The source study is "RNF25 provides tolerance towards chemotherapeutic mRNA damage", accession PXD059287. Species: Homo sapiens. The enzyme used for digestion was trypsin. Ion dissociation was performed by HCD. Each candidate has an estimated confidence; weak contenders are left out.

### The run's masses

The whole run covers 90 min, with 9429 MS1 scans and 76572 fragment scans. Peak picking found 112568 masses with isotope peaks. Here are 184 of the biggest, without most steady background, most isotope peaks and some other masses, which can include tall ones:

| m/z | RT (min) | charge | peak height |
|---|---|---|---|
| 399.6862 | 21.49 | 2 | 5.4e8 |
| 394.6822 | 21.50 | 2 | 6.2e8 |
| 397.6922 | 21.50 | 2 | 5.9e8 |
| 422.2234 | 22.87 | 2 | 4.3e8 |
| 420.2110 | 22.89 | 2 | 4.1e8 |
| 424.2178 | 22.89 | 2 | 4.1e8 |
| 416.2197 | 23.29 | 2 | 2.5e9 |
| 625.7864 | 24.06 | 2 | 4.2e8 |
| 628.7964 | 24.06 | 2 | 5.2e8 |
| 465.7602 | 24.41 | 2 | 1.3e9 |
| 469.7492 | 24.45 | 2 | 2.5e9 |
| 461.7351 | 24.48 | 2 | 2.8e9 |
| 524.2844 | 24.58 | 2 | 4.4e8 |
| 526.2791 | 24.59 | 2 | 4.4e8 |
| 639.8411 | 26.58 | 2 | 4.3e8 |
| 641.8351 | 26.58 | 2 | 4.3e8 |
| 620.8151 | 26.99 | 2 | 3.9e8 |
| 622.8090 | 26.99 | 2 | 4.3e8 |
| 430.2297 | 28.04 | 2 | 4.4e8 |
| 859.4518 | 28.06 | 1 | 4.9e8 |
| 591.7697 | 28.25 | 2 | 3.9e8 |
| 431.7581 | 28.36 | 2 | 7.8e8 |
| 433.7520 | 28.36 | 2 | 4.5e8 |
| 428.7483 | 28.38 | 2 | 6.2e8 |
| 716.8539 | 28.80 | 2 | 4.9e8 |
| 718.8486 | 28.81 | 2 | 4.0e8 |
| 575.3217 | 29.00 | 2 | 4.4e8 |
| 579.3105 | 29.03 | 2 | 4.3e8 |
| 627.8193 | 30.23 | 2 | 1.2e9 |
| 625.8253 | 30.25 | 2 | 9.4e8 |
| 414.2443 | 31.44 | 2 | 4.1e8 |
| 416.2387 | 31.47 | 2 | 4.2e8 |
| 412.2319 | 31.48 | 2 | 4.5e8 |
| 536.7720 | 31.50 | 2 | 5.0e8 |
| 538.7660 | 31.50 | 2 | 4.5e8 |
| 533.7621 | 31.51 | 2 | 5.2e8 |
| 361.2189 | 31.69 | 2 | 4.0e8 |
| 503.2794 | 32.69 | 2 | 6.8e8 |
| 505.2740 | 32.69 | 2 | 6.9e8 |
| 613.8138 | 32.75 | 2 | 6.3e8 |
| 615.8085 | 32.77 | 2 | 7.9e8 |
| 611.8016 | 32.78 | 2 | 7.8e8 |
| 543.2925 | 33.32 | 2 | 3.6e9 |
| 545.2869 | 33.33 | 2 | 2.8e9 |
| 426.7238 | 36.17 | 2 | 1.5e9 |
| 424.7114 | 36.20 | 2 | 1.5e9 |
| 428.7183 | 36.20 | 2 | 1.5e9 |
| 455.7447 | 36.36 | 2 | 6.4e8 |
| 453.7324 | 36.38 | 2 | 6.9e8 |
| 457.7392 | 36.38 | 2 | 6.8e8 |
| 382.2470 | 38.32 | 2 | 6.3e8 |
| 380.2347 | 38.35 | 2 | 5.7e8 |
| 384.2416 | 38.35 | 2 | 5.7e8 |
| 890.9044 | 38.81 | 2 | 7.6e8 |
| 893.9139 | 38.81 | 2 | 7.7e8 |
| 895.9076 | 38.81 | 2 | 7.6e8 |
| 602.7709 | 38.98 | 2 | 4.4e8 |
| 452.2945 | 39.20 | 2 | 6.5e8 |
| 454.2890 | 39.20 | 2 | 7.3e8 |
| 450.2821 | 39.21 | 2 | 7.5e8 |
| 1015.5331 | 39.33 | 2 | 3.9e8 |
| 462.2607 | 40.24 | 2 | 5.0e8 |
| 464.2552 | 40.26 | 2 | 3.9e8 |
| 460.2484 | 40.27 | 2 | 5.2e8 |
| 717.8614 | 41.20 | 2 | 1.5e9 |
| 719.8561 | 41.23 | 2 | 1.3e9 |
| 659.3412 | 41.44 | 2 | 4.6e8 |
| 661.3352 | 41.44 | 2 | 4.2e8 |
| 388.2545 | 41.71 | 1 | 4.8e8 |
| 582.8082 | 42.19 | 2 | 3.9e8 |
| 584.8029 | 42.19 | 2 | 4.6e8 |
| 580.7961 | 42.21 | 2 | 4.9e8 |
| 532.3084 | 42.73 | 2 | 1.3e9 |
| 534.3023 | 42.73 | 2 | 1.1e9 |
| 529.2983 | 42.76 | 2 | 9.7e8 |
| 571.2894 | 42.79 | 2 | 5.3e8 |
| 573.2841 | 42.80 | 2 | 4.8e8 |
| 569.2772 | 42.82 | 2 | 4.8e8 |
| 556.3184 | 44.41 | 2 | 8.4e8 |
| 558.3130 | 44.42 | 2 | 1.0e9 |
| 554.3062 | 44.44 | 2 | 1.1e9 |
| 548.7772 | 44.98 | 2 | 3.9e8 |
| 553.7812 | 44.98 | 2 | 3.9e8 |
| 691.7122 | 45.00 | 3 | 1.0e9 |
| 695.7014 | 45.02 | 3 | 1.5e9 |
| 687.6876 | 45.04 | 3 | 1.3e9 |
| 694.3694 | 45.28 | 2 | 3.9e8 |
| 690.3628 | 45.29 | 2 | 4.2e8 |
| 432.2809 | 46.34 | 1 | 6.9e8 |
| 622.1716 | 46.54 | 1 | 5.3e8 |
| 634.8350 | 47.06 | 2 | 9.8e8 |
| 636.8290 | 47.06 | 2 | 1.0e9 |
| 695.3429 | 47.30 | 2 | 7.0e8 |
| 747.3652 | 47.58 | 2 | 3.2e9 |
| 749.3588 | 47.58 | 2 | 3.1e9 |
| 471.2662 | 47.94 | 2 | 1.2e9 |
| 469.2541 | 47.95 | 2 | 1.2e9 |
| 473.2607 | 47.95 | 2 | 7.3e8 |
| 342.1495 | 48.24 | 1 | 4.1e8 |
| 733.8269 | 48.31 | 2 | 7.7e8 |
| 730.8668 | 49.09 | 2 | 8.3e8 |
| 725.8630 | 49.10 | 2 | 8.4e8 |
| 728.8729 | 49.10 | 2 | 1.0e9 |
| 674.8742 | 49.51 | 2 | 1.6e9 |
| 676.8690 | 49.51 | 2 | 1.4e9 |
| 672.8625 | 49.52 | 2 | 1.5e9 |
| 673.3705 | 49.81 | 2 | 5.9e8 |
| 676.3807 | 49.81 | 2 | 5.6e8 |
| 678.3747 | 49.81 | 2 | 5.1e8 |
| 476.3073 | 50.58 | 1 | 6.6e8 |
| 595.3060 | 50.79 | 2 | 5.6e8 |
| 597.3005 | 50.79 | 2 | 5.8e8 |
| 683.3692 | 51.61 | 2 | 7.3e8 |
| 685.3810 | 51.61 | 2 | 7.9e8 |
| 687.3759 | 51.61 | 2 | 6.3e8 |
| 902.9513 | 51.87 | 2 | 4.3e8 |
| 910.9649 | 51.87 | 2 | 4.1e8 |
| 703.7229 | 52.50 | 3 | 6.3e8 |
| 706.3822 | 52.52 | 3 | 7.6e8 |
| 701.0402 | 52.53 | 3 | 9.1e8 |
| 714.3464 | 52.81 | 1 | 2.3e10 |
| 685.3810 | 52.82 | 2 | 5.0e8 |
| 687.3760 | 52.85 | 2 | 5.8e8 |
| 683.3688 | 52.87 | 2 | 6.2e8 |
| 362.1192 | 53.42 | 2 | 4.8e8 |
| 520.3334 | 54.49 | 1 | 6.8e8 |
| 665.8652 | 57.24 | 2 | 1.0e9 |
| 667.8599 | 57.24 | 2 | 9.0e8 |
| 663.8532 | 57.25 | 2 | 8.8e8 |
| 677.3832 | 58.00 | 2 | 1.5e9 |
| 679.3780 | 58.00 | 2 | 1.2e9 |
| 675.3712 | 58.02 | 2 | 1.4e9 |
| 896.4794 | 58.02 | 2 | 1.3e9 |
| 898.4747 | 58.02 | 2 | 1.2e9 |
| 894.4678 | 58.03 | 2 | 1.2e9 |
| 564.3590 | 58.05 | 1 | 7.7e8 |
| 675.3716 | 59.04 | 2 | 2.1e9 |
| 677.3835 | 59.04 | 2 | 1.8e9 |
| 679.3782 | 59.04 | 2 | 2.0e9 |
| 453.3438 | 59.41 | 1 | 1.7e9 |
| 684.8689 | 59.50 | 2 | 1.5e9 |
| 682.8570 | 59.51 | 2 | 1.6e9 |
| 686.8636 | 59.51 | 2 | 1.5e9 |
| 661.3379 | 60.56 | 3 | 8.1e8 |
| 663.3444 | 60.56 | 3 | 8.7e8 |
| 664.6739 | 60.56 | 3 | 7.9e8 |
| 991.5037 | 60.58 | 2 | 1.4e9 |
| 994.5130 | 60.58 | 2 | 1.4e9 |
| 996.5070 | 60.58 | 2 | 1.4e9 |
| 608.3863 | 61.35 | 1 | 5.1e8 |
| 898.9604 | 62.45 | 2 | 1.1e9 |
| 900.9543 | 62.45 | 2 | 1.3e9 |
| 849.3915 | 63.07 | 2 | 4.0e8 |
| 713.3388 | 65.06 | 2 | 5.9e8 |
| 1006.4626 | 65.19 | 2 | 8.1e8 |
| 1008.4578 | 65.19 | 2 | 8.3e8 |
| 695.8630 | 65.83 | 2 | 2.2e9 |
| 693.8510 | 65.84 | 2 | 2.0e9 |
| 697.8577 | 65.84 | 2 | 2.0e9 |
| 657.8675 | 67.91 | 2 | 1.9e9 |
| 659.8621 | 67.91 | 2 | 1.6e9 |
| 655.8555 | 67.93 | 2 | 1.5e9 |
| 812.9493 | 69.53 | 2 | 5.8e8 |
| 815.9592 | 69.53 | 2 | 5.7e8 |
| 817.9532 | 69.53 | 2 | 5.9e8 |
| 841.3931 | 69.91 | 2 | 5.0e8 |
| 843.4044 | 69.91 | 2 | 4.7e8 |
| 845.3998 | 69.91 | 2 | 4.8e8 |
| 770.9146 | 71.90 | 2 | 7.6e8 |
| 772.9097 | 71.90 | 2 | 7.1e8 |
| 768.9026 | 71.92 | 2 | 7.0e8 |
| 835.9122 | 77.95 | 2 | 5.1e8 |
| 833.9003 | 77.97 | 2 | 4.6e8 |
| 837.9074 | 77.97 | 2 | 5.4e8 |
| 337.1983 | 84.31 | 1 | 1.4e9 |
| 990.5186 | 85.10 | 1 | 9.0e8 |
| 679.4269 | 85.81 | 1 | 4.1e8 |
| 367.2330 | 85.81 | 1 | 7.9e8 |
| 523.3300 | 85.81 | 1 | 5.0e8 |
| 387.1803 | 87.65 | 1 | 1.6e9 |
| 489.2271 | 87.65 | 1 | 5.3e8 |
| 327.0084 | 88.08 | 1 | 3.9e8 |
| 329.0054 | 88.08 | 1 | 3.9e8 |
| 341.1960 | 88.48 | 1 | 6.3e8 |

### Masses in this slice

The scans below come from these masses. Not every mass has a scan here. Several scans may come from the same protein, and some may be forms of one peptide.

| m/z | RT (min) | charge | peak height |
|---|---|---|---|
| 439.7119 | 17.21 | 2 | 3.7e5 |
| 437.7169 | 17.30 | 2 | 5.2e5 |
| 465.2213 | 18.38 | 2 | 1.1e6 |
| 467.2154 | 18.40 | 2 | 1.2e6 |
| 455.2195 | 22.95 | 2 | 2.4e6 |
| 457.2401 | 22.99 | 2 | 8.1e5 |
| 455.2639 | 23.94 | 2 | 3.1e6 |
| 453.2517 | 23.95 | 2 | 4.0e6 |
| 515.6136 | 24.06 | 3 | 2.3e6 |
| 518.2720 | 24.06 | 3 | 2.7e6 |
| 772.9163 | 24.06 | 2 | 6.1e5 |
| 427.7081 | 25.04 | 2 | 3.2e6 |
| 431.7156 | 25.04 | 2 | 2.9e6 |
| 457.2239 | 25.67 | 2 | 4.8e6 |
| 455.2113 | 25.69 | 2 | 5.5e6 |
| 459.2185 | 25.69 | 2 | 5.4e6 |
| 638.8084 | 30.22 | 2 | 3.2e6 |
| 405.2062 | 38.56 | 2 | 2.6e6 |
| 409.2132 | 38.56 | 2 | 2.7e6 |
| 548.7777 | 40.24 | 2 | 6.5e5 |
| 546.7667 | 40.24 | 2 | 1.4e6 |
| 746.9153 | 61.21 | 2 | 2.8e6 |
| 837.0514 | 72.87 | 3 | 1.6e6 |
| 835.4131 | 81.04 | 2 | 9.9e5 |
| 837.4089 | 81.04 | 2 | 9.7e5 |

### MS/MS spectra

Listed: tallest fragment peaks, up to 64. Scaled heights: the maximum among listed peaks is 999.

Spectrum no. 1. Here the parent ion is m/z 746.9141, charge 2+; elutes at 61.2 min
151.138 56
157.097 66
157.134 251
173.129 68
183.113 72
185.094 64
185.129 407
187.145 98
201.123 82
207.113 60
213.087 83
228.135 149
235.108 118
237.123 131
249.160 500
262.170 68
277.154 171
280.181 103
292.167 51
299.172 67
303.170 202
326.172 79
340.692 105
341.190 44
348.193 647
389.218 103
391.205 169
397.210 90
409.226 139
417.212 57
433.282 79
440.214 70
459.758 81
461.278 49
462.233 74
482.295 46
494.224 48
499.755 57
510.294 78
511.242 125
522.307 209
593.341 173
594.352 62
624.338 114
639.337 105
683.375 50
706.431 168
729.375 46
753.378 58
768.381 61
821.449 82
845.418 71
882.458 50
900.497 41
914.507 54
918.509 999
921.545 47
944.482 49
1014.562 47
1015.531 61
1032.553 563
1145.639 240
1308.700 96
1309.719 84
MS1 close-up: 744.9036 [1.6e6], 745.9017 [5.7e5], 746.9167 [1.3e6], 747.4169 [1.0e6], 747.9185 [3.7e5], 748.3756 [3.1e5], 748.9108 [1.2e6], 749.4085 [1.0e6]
Labelled peaks: 151.138 (y1), 157.134 (a2), 185.094 (int PD-CO), 185.129 (b2), 207.113 (int AY-CO), 213.087 (int PD), 228.135 (int IN), 235.108 (int AY), 249.160 (int YI-CO), 262.170 (y2-H2O), 277.154 (int YI), 280.181 (y2), 326.172 (int PDL), 348.193 (b3), 397.210 (int PDLA), 409.226 (y3), 433.282 (a4), 440.214 (int INPD), 459.758 (y8²⁺), 461.278 (b4), 462.233 (int AYIN), 510.294 (int PDLAL), 522.307 (y4), 593.341 (y5), 639.337 (int PDLALE), 706.431 (y6), 821.449 (y7), 918.509 (y8), 1015.531 (y9-NH3), 1032.553 (y9), 1145.639 (y10), 1308.700 (y11)
Putative IDs:
1) LAYINPDLALEEK[Label:2H(4)]: 0.99
Source protein: Stress-induced-phosphoprotein 1 (STIP1, P31948)

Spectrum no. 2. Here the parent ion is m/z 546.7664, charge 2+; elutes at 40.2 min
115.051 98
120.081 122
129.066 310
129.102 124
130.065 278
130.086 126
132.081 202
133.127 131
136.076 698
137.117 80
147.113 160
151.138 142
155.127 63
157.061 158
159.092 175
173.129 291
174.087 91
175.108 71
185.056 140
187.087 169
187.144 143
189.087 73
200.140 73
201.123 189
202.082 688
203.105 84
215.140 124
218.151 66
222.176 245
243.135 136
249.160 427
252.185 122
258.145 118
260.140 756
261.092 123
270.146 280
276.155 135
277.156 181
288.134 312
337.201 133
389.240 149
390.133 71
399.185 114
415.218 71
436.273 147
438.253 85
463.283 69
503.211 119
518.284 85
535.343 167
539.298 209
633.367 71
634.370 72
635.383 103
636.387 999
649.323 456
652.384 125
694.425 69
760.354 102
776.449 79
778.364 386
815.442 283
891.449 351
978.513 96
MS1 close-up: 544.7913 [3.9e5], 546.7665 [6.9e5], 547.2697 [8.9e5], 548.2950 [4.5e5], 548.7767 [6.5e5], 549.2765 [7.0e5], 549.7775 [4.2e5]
Labelled peaks: 129.102 (y1-H2O), 130.086 (y1-NH3), 147.113 (y1), 174.087 (a2), 185.056 (b2-NH3), 202.082 (b2), 258.145 (y2-H2O), 276.155 (y2), 389.240 (y3), 390.133 (int EME), 518.284 (y4), 649.323 (y5), 760.354 (y6-H2O), 778.364 (y6), 891.449 (y7)
Putative IDs:
1) SNLEMEIEK: 0.99
Source protein: CD2-associated protein (CD2AP, Q9Y5K6)

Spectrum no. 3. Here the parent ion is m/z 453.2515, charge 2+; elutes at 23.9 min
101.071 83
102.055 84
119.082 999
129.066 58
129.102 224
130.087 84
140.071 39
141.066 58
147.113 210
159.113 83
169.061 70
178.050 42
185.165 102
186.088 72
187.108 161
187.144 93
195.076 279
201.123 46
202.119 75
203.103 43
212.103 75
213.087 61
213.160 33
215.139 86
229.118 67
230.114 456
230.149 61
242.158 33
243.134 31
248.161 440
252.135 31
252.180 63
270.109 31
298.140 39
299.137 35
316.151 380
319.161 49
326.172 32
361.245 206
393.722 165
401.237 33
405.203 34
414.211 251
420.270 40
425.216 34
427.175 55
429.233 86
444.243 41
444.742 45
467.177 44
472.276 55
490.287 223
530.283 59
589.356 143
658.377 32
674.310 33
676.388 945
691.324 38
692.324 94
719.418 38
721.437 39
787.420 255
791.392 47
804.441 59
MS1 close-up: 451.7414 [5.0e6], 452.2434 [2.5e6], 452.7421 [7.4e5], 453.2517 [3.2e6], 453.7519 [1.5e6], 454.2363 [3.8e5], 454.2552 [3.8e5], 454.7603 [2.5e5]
Labelled peaks: 101.071 (Imm-Q), 102.055 (Imm-E), 129.102 (y1-H2O), 130.087 (y1-NH3), 147.113 (y1), 159.113 (int SV-CO), 187.108 (int SV), 187.144 (int IT-CO), 201.123 (int VE-CO), 202.119 (a2), 212.103 (b2-H2O), 213.087 (b2-NH3), 215.139 (int IT), 229.118 (int VE), 230.114 (b2), 230.149 (y2-H2O), 243.134 (int EI), 248.161 (y2), 298.140 (int SVE-H2O), 299.137 (b3-H2O), 316.151 (int SVE), 361.245 (y3), 393.722 (y7-H2O²⁺), 429.233 (int SVEI), 444.243 (parent-H2O²⁺), 444.742 (parent-NH3²⁺), 472.276 (y4-H2O), 490.287 (y4), 589.356 (y5), 658.377 (y6-H2O), 676.388 (y6), 787.420 (y7-NH3), 804.441 (y7)
Putative IDs:
1) TQSVEITK: 0.99
Source protein: CD2-associated protein (CD2AP, Q9Y5K6)

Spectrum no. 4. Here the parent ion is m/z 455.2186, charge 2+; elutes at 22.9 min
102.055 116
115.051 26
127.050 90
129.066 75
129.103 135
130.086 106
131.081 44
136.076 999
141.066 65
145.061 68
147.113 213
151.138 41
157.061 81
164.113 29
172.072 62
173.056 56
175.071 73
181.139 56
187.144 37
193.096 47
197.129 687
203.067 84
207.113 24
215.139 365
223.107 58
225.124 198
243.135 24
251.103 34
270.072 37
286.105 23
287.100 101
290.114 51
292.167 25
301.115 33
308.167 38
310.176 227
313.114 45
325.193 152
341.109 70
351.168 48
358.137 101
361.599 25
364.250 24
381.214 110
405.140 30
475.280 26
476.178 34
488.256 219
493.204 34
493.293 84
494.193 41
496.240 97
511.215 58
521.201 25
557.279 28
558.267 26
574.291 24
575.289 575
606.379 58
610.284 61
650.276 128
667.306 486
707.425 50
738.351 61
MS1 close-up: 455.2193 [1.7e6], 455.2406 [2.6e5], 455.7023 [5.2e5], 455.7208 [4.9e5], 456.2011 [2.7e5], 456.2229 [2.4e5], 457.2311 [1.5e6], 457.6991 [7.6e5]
Labelled peaks: 102.055 (a1), 129.103 (y1-H2O), 130.086 (y1-NH3), 136.076 (Imm-Y), 147.113 (y1), 172.072 (int GN), 215.139 (a2), 225.124 (b2-H2O), 243.135 (b2), 287.100 (int GND), 292.167 (y2-H2O), 301.115 (int NDA), 310.176 (y2), 358.137 (int GNDA), 381.214 (y3), 496.240 (y4), 511.215 (b5-H2O), 610.284 (y5), 650.276 (y6-NH3), 667.306 (y6)
Putative IDs:
1) ELGNDAYK: 0.99
Source protein: Stress-induced-phosphoprotein 1 (STIP1, P31948)

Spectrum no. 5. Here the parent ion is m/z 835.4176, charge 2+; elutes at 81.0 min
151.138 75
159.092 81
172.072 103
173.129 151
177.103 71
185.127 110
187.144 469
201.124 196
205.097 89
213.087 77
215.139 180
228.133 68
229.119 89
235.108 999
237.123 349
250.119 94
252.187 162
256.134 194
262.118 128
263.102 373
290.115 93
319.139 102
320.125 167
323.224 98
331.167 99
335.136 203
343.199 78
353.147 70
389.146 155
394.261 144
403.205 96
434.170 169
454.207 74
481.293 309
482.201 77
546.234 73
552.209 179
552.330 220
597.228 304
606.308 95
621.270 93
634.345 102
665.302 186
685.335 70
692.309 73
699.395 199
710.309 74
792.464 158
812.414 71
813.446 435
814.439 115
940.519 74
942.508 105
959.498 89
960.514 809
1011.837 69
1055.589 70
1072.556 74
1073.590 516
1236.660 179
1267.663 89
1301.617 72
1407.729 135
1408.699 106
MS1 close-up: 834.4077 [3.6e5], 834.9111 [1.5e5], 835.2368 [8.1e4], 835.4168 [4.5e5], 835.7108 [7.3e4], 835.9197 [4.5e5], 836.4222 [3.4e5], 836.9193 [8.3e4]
Labelled peaks: 151.138 (y1), 172.072 (int GN), 177.103 (int FG-CO), 205.097 (int FG), 235.108 (a2), 252.187 (y2), 262.118 (int FN), 263.102 (b2), 319.139 (int FGN), 320.125 (b3), 323.224 (y3), 335.136 (int GNY), 394.261 (y4), 434.170 (b4), 481.293 (y5), 482.201 (int FGNY), 552.330 (y6), 597.228 (b5), 692.309 (b6-H2O), 699.395 (y7), 710.309 (b6), 813.446 (y8), 942.508 (y9-H2O), 960.514 (y9), 1055.589 (y10-H2O), 1073.590 (y10), 1236.660 (y11), 1407.729 (y13)
Putative IDs:
1) DFGNYLFNFASAATK[Label:2H(4)]: 0.99
Source protein: Synapse-associated protein 1 (SYAP1, Q96A49)

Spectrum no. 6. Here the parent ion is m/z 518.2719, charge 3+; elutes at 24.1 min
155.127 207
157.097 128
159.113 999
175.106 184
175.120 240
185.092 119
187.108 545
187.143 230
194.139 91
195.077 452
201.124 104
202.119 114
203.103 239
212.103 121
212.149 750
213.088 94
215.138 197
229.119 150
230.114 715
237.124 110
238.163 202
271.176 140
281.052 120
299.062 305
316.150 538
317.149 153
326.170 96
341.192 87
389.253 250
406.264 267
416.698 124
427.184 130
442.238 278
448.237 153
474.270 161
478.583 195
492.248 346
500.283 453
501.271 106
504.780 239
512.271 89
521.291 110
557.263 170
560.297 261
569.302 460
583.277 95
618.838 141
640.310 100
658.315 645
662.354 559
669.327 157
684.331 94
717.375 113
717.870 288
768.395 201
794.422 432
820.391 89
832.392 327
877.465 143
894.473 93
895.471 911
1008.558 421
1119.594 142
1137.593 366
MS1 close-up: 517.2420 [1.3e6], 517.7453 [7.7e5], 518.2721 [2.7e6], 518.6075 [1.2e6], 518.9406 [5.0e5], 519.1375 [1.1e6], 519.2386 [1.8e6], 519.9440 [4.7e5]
Against scan 3, the neutral mass is about 647.31 Da heavier. Shared peaks include scan 3's b2. Moved by the same mass: scan 3's y1 to 794.422 (y7 here), y2 to 895.471 (y8 here), y3 to 1008.558 (y9 here), y4 to 1137.593 (y10 here).
Labelled peaks: 155.127 (y1), 159.113 (int SV-CO), 187.108 (int SV), 187.143 (int IT-CO), 194.139 (y2-H2O), 201.124 (int VE-CO), 202.119 (a2), 212.103 (b2-H2O), 212.149 (y2), 213.088 (b2-NH3), 215.138 (int IT), 229.119 (int VE), 230.114 (b2), 238.163 (int TK[Label:13C(6)15N(2)]), 316.150 (int SVE), 317.149 (b3), 341.192 (y3), 442.238 (y4), 448.237 (y8²⁺), 504.780 (y9²⁺), 512.271 (parent-H2O³⁺), 557.263 (y5), 560.297 (y10-H2O²⁺), 569.302 (y10²⁺), 618.838 (y11²⁺), 640.310 (y6-H2O), 658.315 (y6), 662.354 (y12²⁺), 717.375 (y13-H2O²⁺), 717.870 (y13-NH3²⁺), 794.422 (y7), 877.465 (y8-H2O), 895.471 (y8), 1008.558 (y9), 1119.594 (y10-H2O), 1137.593 (y10)
Putative IDs:
1) TQSVEITK[Label:13C(6)15N(2)]TDTEGK[Label:13C(6)15N(2)]: 0.99
Source protein: CD2-associated protein (CD2AP, Q9Y5K6)

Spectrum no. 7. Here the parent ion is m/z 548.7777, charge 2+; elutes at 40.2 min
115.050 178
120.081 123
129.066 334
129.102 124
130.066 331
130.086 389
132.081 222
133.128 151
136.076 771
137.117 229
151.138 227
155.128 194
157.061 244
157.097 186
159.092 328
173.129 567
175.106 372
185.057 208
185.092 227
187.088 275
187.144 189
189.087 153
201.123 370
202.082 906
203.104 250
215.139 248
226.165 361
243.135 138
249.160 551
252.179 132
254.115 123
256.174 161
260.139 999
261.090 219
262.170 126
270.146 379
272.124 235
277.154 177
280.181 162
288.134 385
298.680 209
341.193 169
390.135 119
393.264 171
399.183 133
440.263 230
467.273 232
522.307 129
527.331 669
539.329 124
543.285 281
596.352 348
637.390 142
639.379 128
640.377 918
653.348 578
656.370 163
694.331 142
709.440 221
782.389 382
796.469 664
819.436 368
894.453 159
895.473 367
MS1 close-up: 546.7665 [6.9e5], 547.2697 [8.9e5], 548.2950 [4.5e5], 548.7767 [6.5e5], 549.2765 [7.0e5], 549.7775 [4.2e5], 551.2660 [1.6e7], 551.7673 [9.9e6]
Against scan 2, the neutral mass is about 4.02 Da heavier. The peaks in common include scan 2's b2. Shifted by that mass: that scan's y1 to 151.138, y2 to 280.181, y3 to 393.264, y4 to 522.307, y5 to 653.348.
Labelled peaks: 133.128 (y1-H2O), 151.138 (y1), 185.057 (b2-NH3), 202.082 (b2), 262.170 (y2-H2O), 280.181 (y2), 393.264 (y3), 522.307 (y4), 653.348 (y5), 782.389 (y6), 895.473 (y7)
Putative IDs:
1) SNLEMEIEK[Label:2H(4)]: 0.99
Source protein: CD2-associated protein (CD2AP, Q9Y5K6)

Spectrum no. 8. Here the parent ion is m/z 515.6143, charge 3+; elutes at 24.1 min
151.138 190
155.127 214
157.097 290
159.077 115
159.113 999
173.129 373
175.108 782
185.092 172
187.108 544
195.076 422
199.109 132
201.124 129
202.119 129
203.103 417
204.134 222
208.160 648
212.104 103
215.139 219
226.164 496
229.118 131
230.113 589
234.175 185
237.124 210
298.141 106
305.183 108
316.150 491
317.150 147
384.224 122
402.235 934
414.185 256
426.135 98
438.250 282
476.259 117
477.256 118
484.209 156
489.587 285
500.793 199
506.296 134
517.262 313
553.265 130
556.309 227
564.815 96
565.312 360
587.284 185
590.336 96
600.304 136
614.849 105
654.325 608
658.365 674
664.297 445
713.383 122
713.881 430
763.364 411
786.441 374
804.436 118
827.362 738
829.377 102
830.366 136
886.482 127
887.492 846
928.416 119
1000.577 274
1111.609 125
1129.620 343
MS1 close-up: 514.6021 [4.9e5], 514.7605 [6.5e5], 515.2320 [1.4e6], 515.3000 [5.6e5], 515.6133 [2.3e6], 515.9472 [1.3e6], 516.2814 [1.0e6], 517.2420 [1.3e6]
Relative to scan 6, the neutral mass is about 7.97 Da lighter. The peaks in common include scan 6's b2 and b3. Shifted by that mass, divided by the ion's charge: scan 6's y7 to 786.441, y8 to 887.492, y9 to 1000.577, y9²⁺ to 500.793, y10 to 1129.620.
Labelled peaks: 151.138 (y1), 202.119 (a2), 208.160 (y2), 212.104 (b2-H2O), 230.113 (b2), 298.141 (int SVE-H2O), 316.150 (int SVE), 317.150 (b3), 438.250 (y4), 500.793 (y9²⁺), 556.309 (y10-H2O²⁺), 565.312 (y10²⁺), 614.849 (y11²⁺), 654.325 (y6), 658.365 (y12²⁺), 713.383 (y13-H2O²⁺), 713.881 (y13-NH3²⁺), 786.441 (y7), 887.492 (y8), 1000.577 (y9), 1111.609 (y10-H2O), 1129.620 (y10)
Putative IDs:
1) TQSVEITK[Label:2H(4)]TDTEGK[Label:2H(4)]: 0.99
Source protein: CD2-associated protein (CD2AP, Q9Y5K6)

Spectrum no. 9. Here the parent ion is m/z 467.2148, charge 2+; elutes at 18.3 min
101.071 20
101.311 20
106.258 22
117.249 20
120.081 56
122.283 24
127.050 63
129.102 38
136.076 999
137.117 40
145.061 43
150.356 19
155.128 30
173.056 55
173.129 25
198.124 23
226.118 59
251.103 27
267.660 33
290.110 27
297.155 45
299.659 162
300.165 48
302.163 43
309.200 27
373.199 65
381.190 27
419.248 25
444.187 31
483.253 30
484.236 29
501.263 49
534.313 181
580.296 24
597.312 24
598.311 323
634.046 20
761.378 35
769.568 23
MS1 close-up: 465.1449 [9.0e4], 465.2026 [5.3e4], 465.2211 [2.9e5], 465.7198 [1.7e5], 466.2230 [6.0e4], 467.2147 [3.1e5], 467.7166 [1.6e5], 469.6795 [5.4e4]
Labelled peaks: 101.071 (Imm-Q), 136.076 (Imm-Y), 137.117 (y1-H2O), 145.061 (a2), 155.128 (y1), 173.056 (b2), 198.124 (int PQ-CO), 226.118 (int PQ), 267.660 (y5-CH4SO²⁺), 297.155 (int PQA), 299.659 (y5²⁺), 302.163 (y2), 309.200 (y3-CH4SO), 373.199 (y3), 381.190 (y6²⁺), 484.236 (y4-NH3), 501.263 (y4), 534.313 (y5-CH4SO), 598.311 (y5), 761.378 (y6)
Putative IDs:
1) GDYPQAM[Oxidation]K[Label:13C(6)15N(2)]: 0.99
Source protein: Stress-induced-phosphoprotein 1 (STIP1, P31948)

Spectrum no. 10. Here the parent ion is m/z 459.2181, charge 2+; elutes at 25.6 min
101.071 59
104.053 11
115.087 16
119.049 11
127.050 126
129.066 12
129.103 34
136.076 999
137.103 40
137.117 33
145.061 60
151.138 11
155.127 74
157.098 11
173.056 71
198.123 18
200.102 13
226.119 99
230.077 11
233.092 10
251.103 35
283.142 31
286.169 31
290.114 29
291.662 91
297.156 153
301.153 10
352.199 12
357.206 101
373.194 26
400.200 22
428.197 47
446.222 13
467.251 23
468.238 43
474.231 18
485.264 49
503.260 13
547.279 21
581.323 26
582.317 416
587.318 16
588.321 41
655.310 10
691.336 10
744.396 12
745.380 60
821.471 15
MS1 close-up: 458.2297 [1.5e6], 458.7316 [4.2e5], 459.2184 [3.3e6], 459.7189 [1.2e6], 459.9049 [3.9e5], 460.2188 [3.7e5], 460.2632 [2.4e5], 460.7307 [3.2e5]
Relative to scan 9, this peptide measures about 15.99 Da lighter. Shared peaks include scan 9's b2 and y1. Shifted by that mass, divided by the ion's charge: that scan's y2 to 286.169, y3 to 357.206, y4 to 485.264, y5 to 582.317, y5²⁺ to 291.662.
Labelled peaks: 101.071 (Imm-Q), 104.053 (Imm-M), 136.076 (Imm-Y), 137.117 (y1-H2O), 145.061 (a2), 155.127 (y1), 173.056 (b2), 198.123 (int PQ-CO), 200.102 (int QA), 226.119 (int PQ), 286.169 (y2), 291.662 (y5²⁺), 297.156 (int PQA), 357.206 (y3), 373.194 (y6²⁺), 428.197 (int PQAM), 467.251 (y4-H2O), 468.238 (y4-NH3), 485.264 (y4), 582.317 (y5), 745.380 (y6)
Putative IDs:
1) GDYPQAMK[Label:13C(6)15N(2)]: 0.99
Source protein: Stress-induced-phosphoprotein 1 (STIP1, P31948)

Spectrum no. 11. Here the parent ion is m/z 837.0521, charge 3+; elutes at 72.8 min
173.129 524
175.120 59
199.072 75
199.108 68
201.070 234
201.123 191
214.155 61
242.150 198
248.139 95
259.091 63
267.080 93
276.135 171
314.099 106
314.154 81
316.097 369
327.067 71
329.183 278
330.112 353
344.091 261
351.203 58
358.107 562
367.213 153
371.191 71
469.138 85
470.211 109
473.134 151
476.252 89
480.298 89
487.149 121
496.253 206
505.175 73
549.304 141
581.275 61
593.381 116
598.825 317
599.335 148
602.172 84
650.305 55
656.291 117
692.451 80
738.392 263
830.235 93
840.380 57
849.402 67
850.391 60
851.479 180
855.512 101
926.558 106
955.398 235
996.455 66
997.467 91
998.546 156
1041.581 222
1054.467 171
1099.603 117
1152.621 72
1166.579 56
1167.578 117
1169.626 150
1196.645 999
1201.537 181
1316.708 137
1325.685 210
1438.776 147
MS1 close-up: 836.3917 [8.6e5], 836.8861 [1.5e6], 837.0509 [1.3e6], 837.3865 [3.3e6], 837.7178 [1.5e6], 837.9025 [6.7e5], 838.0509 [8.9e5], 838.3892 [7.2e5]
Labelled peaks: 175.120 (y1), 316.097 (a2), 344.091 (b2), 371.191 (int QLE), 469.138 (int C[+125.0477]EE-H2O), 470.211 (int C[+125.0477]IQ), 473.134 (b3), 487.149 (int C[+125.0477]EE), 496.253 (y4), 598.825 (y9²⁺), 602.172 (b4), 738.392 (y5), 830.235 (b5), 851.479 (y6), 998.546 (y7), 1099.603 (y8), 1196.645 (y9), 1325.685 (y10), 1438.776 (y11)
Putative IDs:
1) DC[+125.0477]EEC[+125.0477]IQLEPTFIK[+114.0429]GYTR: 0.90
Source protein: Stress-induced-phosphoprotein 1 (STIP1, P31948)

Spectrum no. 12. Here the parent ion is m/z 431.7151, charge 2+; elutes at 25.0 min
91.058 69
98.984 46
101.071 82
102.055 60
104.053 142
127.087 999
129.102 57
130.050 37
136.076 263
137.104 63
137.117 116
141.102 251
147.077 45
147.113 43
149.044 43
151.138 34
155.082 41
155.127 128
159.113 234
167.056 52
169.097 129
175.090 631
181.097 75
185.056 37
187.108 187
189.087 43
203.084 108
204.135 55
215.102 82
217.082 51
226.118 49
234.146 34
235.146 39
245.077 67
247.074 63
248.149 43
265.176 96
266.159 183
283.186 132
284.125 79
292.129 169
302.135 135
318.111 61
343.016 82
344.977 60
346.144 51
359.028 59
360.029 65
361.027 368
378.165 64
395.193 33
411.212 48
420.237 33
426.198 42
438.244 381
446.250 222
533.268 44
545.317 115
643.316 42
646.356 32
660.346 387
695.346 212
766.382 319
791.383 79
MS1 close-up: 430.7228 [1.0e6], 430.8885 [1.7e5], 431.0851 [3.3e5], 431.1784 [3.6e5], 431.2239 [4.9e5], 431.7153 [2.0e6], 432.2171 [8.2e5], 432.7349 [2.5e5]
Labelled peaks: 101.071 (Imm-Q), 104.053 (Imm-M), 136.076 (Imm-Y), 137.117 (y1-H2O), 155.127 (y1), 175.090 (a2), 203.084 (b2), 265.176 (y2-H2O), 266.159 (y2-NH3), 283.186 (y2), 318.111 (b3), 346.144 (int MDV), 378.165 (int DVY), 446.250 (y3), 545.317 (y4), 643.316 (y5-NH3), 660.346 (y5), 791.383 (y6)
Putative IDs:
1) AMDVYQK[Label:13C(6)15N(2)]: 0.99
Source protein: Stress-induced-phosphoprotein 1 (STIP1, P31948)

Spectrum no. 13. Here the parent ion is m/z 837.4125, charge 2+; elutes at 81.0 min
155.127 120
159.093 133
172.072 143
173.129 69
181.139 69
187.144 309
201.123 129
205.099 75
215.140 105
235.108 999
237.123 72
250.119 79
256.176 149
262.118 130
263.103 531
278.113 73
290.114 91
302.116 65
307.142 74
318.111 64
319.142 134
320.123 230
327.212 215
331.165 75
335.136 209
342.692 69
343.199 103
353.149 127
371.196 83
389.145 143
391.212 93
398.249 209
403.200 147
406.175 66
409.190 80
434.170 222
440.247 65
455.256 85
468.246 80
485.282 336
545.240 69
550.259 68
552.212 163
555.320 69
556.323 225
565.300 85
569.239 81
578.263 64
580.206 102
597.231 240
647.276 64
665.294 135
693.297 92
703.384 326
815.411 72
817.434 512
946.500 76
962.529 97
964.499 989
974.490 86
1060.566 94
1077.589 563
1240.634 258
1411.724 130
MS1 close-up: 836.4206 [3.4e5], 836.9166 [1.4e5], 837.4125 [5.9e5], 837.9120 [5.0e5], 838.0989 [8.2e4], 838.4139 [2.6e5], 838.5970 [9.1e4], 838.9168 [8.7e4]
Compared with scan 5, this peptide measures about 3.99 Da heavier. Shared peaks include that scan's b2, b3, b4 and b5. Moved by the same mass: that scan's y1 to 155.127, y2 to 256.176, y3 to 327.212, y4 to 398.249, y5 to 485.282.
Labelled peaks: 155.127 (y1), 172.072 (int GN), 205.099 (int FG), 235.108 (a2), 250.119 (int NY-CO), 256.176 (y2), 262.118 (int FN), 263.103 (b2), 278.113 (int NY), 302.116 (b3-H2O), 319.142 (int FGN), 320.123 (b3), 327.212 (y3), 331.165 (int SAAT), 335.136 (int GNY), 398.249 (y4), 406.175 (a4), 409.190 (int FNF), 434.170 (b4), 468.246 (y5-NH3), 485.282 (y5), 556.323 (y6), 569.239 (a5), 580.206 (b5-NH3), 597.231 (b5), 693.297 (b6-NH3), 703.384 (y7), 817.434 (y8), 946.500 (y9-H2O), 964.499 (y9), 1060.566 (y10-NH3), 1077.589 (y10), 1240.634 (y11), 1411.724 (y13)
Putative IDs:
1) DFGNYLFNFASAATK[Label:13C(6)15N(2)]: 0.99
Source protein: Synapse-associated protein 1 (SYAP1, Q96A49)

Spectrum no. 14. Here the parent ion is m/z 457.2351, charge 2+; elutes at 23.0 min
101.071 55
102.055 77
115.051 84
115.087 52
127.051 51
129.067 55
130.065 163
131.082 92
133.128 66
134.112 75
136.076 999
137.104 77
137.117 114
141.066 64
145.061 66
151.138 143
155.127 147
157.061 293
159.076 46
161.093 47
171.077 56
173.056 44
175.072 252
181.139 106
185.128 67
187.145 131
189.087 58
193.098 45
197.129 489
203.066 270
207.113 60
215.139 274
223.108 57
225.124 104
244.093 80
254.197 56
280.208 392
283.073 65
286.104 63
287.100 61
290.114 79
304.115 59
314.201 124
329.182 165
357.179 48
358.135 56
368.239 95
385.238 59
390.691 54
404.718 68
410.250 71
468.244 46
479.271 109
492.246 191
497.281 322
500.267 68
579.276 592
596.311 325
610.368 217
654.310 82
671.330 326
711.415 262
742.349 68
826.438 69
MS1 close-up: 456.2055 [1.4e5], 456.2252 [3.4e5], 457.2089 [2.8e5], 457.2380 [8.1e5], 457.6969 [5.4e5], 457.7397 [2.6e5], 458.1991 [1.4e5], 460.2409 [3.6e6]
Relative to scan 4, the neutral mass is about 4.03 Da heavier. Shifted by that mass: scan 4's y2 to 314.201, y3 to 385.238, y4 to 500.267, y6 to 671.330.
Labelled peaks: 102.055 (a1), 133.128 (y1-H2O), 134.112 (y1-NH3), 136.076 (Imm-Y), 151.138 (y1), 215.139 (a2), 225.124 (b2-H2O), 287.100 (int GND), 314.201 (y2), 358.135 (int GNDA), 385.238 (y3), 500.267 (y4), 654.310 (y6-NH3), 671.330 (y6)
Putative IDs:
1) ELGNDAYK[Label:2H(4)]: 0.85
Source protein: Stress-induced-phosphoprotein 1 (STIP1, P31948)

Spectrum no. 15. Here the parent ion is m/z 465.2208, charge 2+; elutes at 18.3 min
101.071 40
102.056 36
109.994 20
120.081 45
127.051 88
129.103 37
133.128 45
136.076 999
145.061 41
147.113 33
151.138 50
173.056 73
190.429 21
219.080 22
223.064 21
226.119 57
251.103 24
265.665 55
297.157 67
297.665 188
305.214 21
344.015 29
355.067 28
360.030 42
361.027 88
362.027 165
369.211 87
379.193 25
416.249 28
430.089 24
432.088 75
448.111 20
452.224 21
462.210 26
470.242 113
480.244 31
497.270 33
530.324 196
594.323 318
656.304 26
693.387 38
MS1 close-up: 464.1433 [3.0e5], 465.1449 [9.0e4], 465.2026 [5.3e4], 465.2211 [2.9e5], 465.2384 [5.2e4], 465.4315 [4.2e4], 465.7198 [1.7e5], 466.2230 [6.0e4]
Relative to scan 9, the neutral mass is about 3.99 Da lighter. Shared peaks include scan 9's b2. Moved by the same mass, divided by the ion's charge: that scan's y1 to 151.138, y3 to 369.211, y4 to 497.270, y5 to 594.323, y5²⁺ to 297.665.
Labelled peaks: 101.071 (Imm-Q), 133.128 (y1-H2O), 136.076 (Imm-Y), 145.061 (a2), 151.138 (y1), 173.056 (b2), 219.080 (int AM[Oxidation]), 226.119 (int PQ), 265.665 (y5-CH4SO²⁺), 297.157 (int PQA), 297.665 (y5²⁺), 305.214 (y3-CH4SO), 369.211 (y3), 379.193 (y6²⁺), 480.244 (y4-NH3), 497.270 (y4), 530.324 (y5-CH4SO), 594.323 (y5), 693.387 (y6-CH4SO)
Putative IDs:
1) GDYPQAM[Oxidation]K[Label:2H(4)]: 0.99
Source protein: Stress-induced-phosphoprotein 1 (STIP1, P31948)

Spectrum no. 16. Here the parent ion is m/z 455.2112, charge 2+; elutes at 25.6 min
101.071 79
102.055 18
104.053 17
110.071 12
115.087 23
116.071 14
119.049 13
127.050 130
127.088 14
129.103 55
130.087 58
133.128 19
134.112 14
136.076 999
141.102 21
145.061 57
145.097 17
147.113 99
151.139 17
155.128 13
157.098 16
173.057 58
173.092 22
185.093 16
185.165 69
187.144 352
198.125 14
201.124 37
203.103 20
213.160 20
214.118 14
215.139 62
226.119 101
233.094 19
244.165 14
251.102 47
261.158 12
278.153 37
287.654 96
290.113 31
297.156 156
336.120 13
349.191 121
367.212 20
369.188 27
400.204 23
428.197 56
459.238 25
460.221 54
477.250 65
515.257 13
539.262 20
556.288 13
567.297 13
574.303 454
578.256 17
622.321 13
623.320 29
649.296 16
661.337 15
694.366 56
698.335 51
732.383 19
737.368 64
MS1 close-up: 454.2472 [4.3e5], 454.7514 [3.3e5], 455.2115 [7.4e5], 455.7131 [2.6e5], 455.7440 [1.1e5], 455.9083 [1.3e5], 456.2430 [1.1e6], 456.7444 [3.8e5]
Compared with scan 10, the neutral mass is about 8.01 Da lighter. Shared peaks include that scan's b2. Shifted by that mass: that scan's y1 to 147.113, y2 to 278.153, y3 to 349.191, y4 to 477.250, y5 to 574.303.
Labelled peaks: 101.071 (Imm-Q), 104.053 (Imm-M), 129.103 (y1-H2O), 130.087 (y1-NH3), 136.076 (Imm-Y), 145.061 (a2), 147.113 (y1), 173.057 (b2), 198.125 (int PQ-CO), 226.119 (int PQ), 278.153 (y2), 287.654 (y5²⁺), 297.156 (int PQA), 336.120 (b3), 349.191 (y3), 369.188 (y6²⁺), 428.197 (int PQAM), 459.238 (y4-H2O), 460.221 (y4-NH3), 477.250 (y4), 574.303 (y5), 737.368 (y6)
Putative IDs:
1) GDYPQAMK: 0.99
Source protein: Stress-induced-phosphoprotein 1 (STIP1, P31948)

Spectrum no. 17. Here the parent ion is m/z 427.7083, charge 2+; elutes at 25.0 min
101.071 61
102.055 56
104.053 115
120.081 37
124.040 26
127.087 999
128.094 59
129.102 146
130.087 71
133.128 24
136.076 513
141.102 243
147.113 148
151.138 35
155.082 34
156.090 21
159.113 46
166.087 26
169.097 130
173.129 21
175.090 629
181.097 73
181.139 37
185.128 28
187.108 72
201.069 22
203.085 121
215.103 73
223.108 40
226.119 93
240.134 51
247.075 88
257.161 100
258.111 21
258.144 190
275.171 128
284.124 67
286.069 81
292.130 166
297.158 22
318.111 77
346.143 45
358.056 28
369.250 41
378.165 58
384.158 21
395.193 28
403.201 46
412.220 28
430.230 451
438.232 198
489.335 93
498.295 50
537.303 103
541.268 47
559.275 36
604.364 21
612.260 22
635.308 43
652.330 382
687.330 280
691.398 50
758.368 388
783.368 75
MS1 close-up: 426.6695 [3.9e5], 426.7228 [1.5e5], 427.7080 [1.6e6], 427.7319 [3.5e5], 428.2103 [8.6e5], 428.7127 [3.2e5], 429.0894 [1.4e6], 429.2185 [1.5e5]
Against scan 12, this peptide measures about 8.01 Da lighter. The peaks in common include that scan's b2 and b3. Moved by the same mass: that scan's y1 to 147.113, y2 to 275.171, y3 to 438.232, y4 to 537.303, y5 to 652.330.
Labelled peaks: 101.071 (Imm-Q), 104.053 (Imm-M), 129.102 (y1-H2O), 130.087 (y1-NH3), 136.076 (Imm-Y), 147.113 (y1), 175.090 (a2), 203.085 (b2), 257.161 (y2-H2O), 258.144 (y2-NH3), 275.171 (y2), 318.111 (b3), 346.143 (int MDV), 378.165 (int DVY), 438.232 (y3), 537.303 (y4), 635.308 (y5-NH3), 652.330 (y5), 783.368 (y6)
Putative IDs:
1) AMDVYQK: 0.99
Source protein: Stress-induced-phosphoprotein 1 (STIP1, P31948)

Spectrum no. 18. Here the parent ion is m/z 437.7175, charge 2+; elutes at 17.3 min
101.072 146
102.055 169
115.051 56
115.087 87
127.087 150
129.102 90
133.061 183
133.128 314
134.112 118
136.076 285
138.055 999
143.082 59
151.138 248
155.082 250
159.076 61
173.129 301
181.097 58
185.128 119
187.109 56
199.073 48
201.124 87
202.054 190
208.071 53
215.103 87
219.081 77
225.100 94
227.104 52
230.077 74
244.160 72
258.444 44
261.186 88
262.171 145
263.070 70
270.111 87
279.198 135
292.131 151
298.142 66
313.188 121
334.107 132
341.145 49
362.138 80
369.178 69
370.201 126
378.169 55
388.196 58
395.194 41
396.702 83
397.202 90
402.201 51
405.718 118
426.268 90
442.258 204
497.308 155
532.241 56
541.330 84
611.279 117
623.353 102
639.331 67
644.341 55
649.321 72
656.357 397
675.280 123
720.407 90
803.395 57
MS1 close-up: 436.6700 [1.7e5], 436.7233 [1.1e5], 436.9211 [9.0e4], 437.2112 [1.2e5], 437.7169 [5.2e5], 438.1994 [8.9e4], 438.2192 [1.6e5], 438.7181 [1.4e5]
Labelled peaks: 101.072 (Imm-Q), 133.128 (y1-H2O), 134.112 (y1-NH3), 136.076 (Imm-Y), 151.138 (y1), 155.082 (b2-CH4SO), 219.081 (b2), 261.186 (y2-H2O), 262.171 (y2-NH3), 270.111 (b3-CH4SO), 279.198 (y2), 334.107 (b3), 362.138 (int M[Oxidation]DV), 369.178 (b4-CH4SO), 370.201 (y6-CH4SO²⁺), 378.169 (int DVY), 402.201 (y6²⁺), 405.718 (parent-CH4SO²⁺), 442.258 (y3), 532.241 (b5-CH4SO), 541.330 (y4), 639.331 (y5-NH3), 656.357 (y5), 803.395 (y6)
Putative IDs:
1) AM[Oxidation]DVYQK[Label:2H(4)]: 0.99
Source protein: Stress-induced-phosphoprotein 1 (STIP1, P31948)

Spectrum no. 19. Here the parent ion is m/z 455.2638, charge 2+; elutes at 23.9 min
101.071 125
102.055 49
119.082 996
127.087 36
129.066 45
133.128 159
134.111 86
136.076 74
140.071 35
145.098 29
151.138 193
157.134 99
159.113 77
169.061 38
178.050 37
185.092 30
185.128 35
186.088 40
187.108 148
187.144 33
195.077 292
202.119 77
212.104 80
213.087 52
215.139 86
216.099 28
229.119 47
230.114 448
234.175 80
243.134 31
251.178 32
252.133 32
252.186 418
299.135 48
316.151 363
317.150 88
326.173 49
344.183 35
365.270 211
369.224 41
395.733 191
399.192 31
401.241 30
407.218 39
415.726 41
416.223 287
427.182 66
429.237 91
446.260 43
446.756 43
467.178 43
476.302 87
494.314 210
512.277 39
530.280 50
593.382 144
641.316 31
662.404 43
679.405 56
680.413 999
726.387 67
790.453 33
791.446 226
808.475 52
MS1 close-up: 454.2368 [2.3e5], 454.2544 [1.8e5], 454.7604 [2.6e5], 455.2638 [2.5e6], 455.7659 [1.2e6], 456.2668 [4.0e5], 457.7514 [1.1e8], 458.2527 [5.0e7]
Relative to scan 3, this peptide measures about 4.02 Da heavier. The peaks in common include scan 3's b2. Moved by the same mass: scan 3's y1 to 151.138, y2 to 252.186, y3 to 365.270, y4 to 494.314, y5 to 593.382.
Labelled peaks: 101.071 (Imm-Q), 102.055 (Imm-E), 133.128 (y1-H2O), 134.111 (y1-NH3), 151.138 (y1), 159.113 (int SV-CO), 187.108 (int SV), 187.144 (int IT-CO), 202.119 (a2), 212.104 (b2-H2O), 213.087 (b2-NH3), 215.139 (int IT), 216.099 (int QS), 229.119 (int VE), 230.114 (b2), 234.175 (y2-H2O), 243.134 (int EI), 252.186 (y2), 299.135 (b3-H2O), 316.151 (int SVE), 317.150 (b3), 326.173 (int EIT-H2O), 344.183 (int EIT), 365.270 (y3), 395.733 (y7-H2O²⁺), 399.192 (b4-NH3), 429.237 (int SVEI), 446.260 (parent-H2O²⁺), 476.302 (y4-H2O), 494.314 (y4), 593.382 (y5), 641.316 (b6-NH3), 662.404 (y6-H2O), 680.413 (y6), 791.446 (y7-NH3), 808.475 (y7)
Putative IDs:
1) TQSVEITK[Label:2H(4)]: 0.99
Source protein: CD2-associated protein (CD2AP, Q9Y5K6)

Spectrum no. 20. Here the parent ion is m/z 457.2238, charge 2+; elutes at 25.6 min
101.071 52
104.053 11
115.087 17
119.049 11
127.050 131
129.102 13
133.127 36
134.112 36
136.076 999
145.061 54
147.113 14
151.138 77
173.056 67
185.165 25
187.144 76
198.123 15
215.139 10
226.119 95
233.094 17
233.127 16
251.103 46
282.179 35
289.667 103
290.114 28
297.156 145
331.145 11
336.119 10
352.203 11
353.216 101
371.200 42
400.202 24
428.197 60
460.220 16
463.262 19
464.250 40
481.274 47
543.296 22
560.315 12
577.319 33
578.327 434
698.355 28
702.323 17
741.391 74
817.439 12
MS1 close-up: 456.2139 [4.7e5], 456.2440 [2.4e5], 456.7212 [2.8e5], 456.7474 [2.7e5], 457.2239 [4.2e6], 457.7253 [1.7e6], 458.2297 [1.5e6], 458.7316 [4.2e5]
Compared with scan 16, this peptide measures about 4.03 Da heavier. Shared peaks include scan 16's b2 and b3. Shifted by that mass: that scan's y1 to 151.138, y2 to 282.179, y3 to 353.216, y4 to 481.274, y5 to 578.327.
Labelled peaks: 101.071 (Imm-Q), 104.053 (Imm-M), 133.127 (y1-H2O), 134.112 (y1-NH3), 136.076 (Imm-Y), 145.061 (a2), 151.138 (y1), 173.056 (b2), 198.123 (int PQ-CO), 226.119 (int PQ), 282.179 (y2), 289.667 (y5²⁺), 297.156 (int PQA), 331.145 (int QAM), 336.119 (b3), 353.216 (y3), 371.200 (y6²⁺), 428.197 (int PQAM), 460.220 (int YPQA), 463.262 (y4-H2O), 464.250 (y4-NH3), 481.274 (y4), 578.327 (y5), 741.391 (y6)
Putative IDs:
1) GDYPQAMK[Label:2H(4)]: 0.99
Source protein: Stress-induced-phosphoprotein 1 (STIP1, P31948)

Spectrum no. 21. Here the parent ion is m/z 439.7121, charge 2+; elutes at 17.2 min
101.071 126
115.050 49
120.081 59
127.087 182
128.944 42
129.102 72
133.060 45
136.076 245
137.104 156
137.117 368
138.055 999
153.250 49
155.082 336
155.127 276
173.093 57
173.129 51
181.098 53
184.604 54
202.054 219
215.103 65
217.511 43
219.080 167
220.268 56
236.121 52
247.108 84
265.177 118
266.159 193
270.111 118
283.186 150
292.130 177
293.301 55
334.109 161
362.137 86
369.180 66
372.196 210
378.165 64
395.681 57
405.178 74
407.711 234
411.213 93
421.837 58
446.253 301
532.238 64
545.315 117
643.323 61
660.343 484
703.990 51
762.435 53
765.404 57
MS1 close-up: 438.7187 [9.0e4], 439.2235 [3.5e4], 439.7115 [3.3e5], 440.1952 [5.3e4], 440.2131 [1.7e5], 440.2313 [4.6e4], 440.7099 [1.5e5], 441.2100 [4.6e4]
Against scan 12, this peptide measures about 15.99 Da heavier. Recurring here: that scan's y1, y2, y3, y4 and y5. Shifted by that mass: scan 12's b2 to 219.080, b3 to 334.109.
Labelled peaks: 101.071 (Imm-Q), 136.076 (Imm-Y), 137.117 (y1-H2O), 155.082 (b2-CH4SO), 155.127 (y1), 219.080 (b2), 265.177 (y2-H2O), 266.159 (y2-NH3), 270.111 (b3-CH4SO), 283.186 (y2), 334.109 (b3), 362.137 (int M[Oxidation]DV), 369.180 (b4-CH4SO), 378.165 (int DVY), 395.681 (y6-NH3²⁺), 407.711 (parent-CH4SO²⁺), 446.253 (y3), 532.238 (b5-CH4SO), 545.315 (y4), 643.323 (y5-NH3), 660.343 (y5)
Putative IDs:
1) AM[Oxidation]DVYQK[Label:13C(6)15N(2)]: 0.99
Source protein: Stress-induced-phosphoprotein 1 (STIP1, P31948)

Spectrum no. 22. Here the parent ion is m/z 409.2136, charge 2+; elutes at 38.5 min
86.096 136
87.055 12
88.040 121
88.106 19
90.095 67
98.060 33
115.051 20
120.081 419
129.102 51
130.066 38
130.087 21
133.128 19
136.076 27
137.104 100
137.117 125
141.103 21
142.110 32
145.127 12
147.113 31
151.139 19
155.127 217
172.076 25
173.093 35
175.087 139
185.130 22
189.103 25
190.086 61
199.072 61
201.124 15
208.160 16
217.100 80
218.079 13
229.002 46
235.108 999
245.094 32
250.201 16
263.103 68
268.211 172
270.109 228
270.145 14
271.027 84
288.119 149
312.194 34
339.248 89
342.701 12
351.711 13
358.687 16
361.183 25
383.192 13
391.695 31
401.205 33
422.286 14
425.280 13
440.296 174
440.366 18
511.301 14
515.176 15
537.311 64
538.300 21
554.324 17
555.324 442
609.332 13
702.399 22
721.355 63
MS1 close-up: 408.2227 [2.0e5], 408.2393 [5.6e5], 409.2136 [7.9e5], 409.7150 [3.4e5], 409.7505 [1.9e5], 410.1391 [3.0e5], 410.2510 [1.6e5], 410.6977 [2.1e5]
Labelled peaks: 86.096 (Imm-L/I), 88.040 (a1), 120.081 (Imm-F), 137.117 (y1-H2O), 155.127 (y1), 173.093 (int TA), 185.130 (int AL), 235.108 (a2), 245.094 (b2-H2O), 250.201 (y2-H2O), 263.103 (b2), 268.211 (y2), 270.109 (int DTA-H2O), 288.119 (int DTA), 339.248 (y3), 401.205 (int DTAL), 422.286 (y4-H2O), 440.296 (y4), 537.311 (y5-H2O), 538.300 (y5-NH3), 555.324 (y5)
Putative IDs:
1) DFDTALK[Label:13C(6)15N(2)]: 0.99
Source protein: Stress-induced-phosphoprotein 1 (STIP1, P31948)

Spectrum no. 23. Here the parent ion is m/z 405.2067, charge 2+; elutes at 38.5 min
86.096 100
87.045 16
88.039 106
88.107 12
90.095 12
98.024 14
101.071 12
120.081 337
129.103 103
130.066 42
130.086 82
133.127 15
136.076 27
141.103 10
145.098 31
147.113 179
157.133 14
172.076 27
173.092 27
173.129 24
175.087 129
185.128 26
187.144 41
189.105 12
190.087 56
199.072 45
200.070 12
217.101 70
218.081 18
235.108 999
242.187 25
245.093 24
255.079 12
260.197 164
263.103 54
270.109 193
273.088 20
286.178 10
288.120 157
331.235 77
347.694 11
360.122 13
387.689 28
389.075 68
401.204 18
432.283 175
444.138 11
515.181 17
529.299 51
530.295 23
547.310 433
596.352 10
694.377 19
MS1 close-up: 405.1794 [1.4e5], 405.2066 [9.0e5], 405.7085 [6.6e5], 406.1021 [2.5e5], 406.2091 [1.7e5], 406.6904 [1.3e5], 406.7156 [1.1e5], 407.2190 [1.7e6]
Compared with scan 22, the neutral mass is about 8.01 Da lighter. Shared peaks include that scan's b2. Moved by the same mass: that scan's y1 to 147.113, y2 to 260.197, y3 to 331.235, y4 to 432.283, y5 to 547.310.
Labelled peaks: 86.096 (Imm-L/I), 88.039 (a1), 120.081 (Imm-F), 129.103 (y1-H2O), 130.086 (y1-NH3), 145.098 (int TA-CO), 147.113 (y1), 157.133 (int AL-CO), 173.092 (int TA), 185.128 (int AL), 235.108 (a2), 242.187 (y2-H2O), 245.093 (b2-H2O), 260.197 (y2), 263.103 (b2), 270.109 (int DTA-H2O), 286.178 (int TAL), 288.120 (int DTA), 331.235 (y3), 347.694 (y6²⁺), 360.122 (b3-H2O), 401.204 (int DTAL), 432.283 (y4), 529.299 (y5-H2O), 547.310 (y5), 694.377 (y6)
Putative IDs:
1) DFDTALK: 0.99
Source protein: Stress-induced-phosphoprotein 1 (STIP1, P31948)

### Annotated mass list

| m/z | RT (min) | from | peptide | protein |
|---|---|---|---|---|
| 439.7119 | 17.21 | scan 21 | AM[Oxidation]DVYQK[Label:13C(6)15N(2)] | STIP1 |
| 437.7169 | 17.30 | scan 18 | AM[Oxidation]DVYQK[Label:2H(4)] | STIP1 |
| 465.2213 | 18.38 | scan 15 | GDYPQAM[Oxidation]K[Label:2H(4)] | STIP1 |
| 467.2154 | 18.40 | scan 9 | GDYPQAM[Oxidation]K[Label:13C(6)15N(2)] | STIP1 |
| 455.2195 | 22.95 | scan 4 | ELGNDAYK | STIP1 |
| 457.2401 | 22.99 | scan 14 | ELGNDAYK[Label:2H(4)] | STIP1 |
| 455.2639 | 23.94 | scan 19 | TQSVEITK[Label:2H(4)] | CD2AP |
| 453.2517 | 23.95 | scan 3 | TQSVEITK | CD2AP |
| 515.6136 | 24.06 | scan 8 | TQSVEITK[Label:2H(4)]TDTEGK[Label:2H(4)] | CD2AP |
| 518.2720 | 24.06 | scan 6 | TQSVEITK[Label:13C(6)15N(2)]TDTEGK[Label:13C(6)15N(2)] | CD2AP |
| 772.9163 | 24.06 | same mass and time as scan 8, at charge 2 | TQSVEITK[Label:2H(4)]TDTEGK[Label:2H(4)] | CD2AP |
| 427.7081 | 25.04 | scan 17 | AMDVYQK | STIP1 |
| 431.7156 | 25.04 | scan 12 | AMDVYQK[Label:13C(6)15N(2)] | STIP1 |
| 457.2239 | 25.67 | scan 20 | GDYPQAMK[Label:2H(4)] | STIP1 |
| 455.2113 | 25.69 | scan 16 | GDYPQAMK | STIP1 |
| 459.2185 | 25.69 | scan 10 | GDYPQAMK[Label:13C(6)15N(2)] | STIP1 |
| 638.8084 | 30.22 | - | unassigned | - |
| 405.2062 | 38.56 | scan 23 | DFDTALK | STIP1 |
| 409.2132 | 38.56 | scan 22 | DFDTALK[Label:13C(6)15N(2)] | STIP1 |
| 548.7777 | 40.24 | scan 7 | SNLEMEIEK[Label:2H(4)] | CD2AP |
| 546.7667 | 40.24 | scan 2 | SNLEMEIEK | CD2AP |
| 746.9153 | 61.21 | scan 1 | LAYINPDLALEEK[Label:2H(4)] | STIP1 |
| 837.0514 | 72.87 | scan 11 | DC[+125.0477]EEC[+125.0477]IQLEPTFIK[+114.0429]GYTR | STIP1 |
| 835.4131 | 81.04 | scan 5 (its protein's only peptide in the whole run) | DFGNYLFNFASAATK[Label:2H(4)] | SYAP1 (rests on one peptide) |
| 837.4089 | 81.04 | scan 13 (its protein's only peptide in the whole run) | DFGNYLFNFASAATK[Label:13C(6)15N(2)] | SYAP1 (rests on one peptide) |

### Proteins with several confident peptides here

- Scans 1, 4, 9, 10, 11, 12, 14, 15, 16, 17, 18, 20, 21, 22 and 23: 6 peptides of Stress-induced-phosphoprotein 1 (STIP1, P31948). These scans cover residues 230-237, 240-246, 352-364, 374-381, 416-433 and 447-453 of its 543 residues.
- Scans 2, 3, 6, 7, 8 and 19: 3 peptides of CD2-associated protein (CD2AP, Q9Y5K6). These scans cover residues 254-267 and 623-631 of its 639 residues.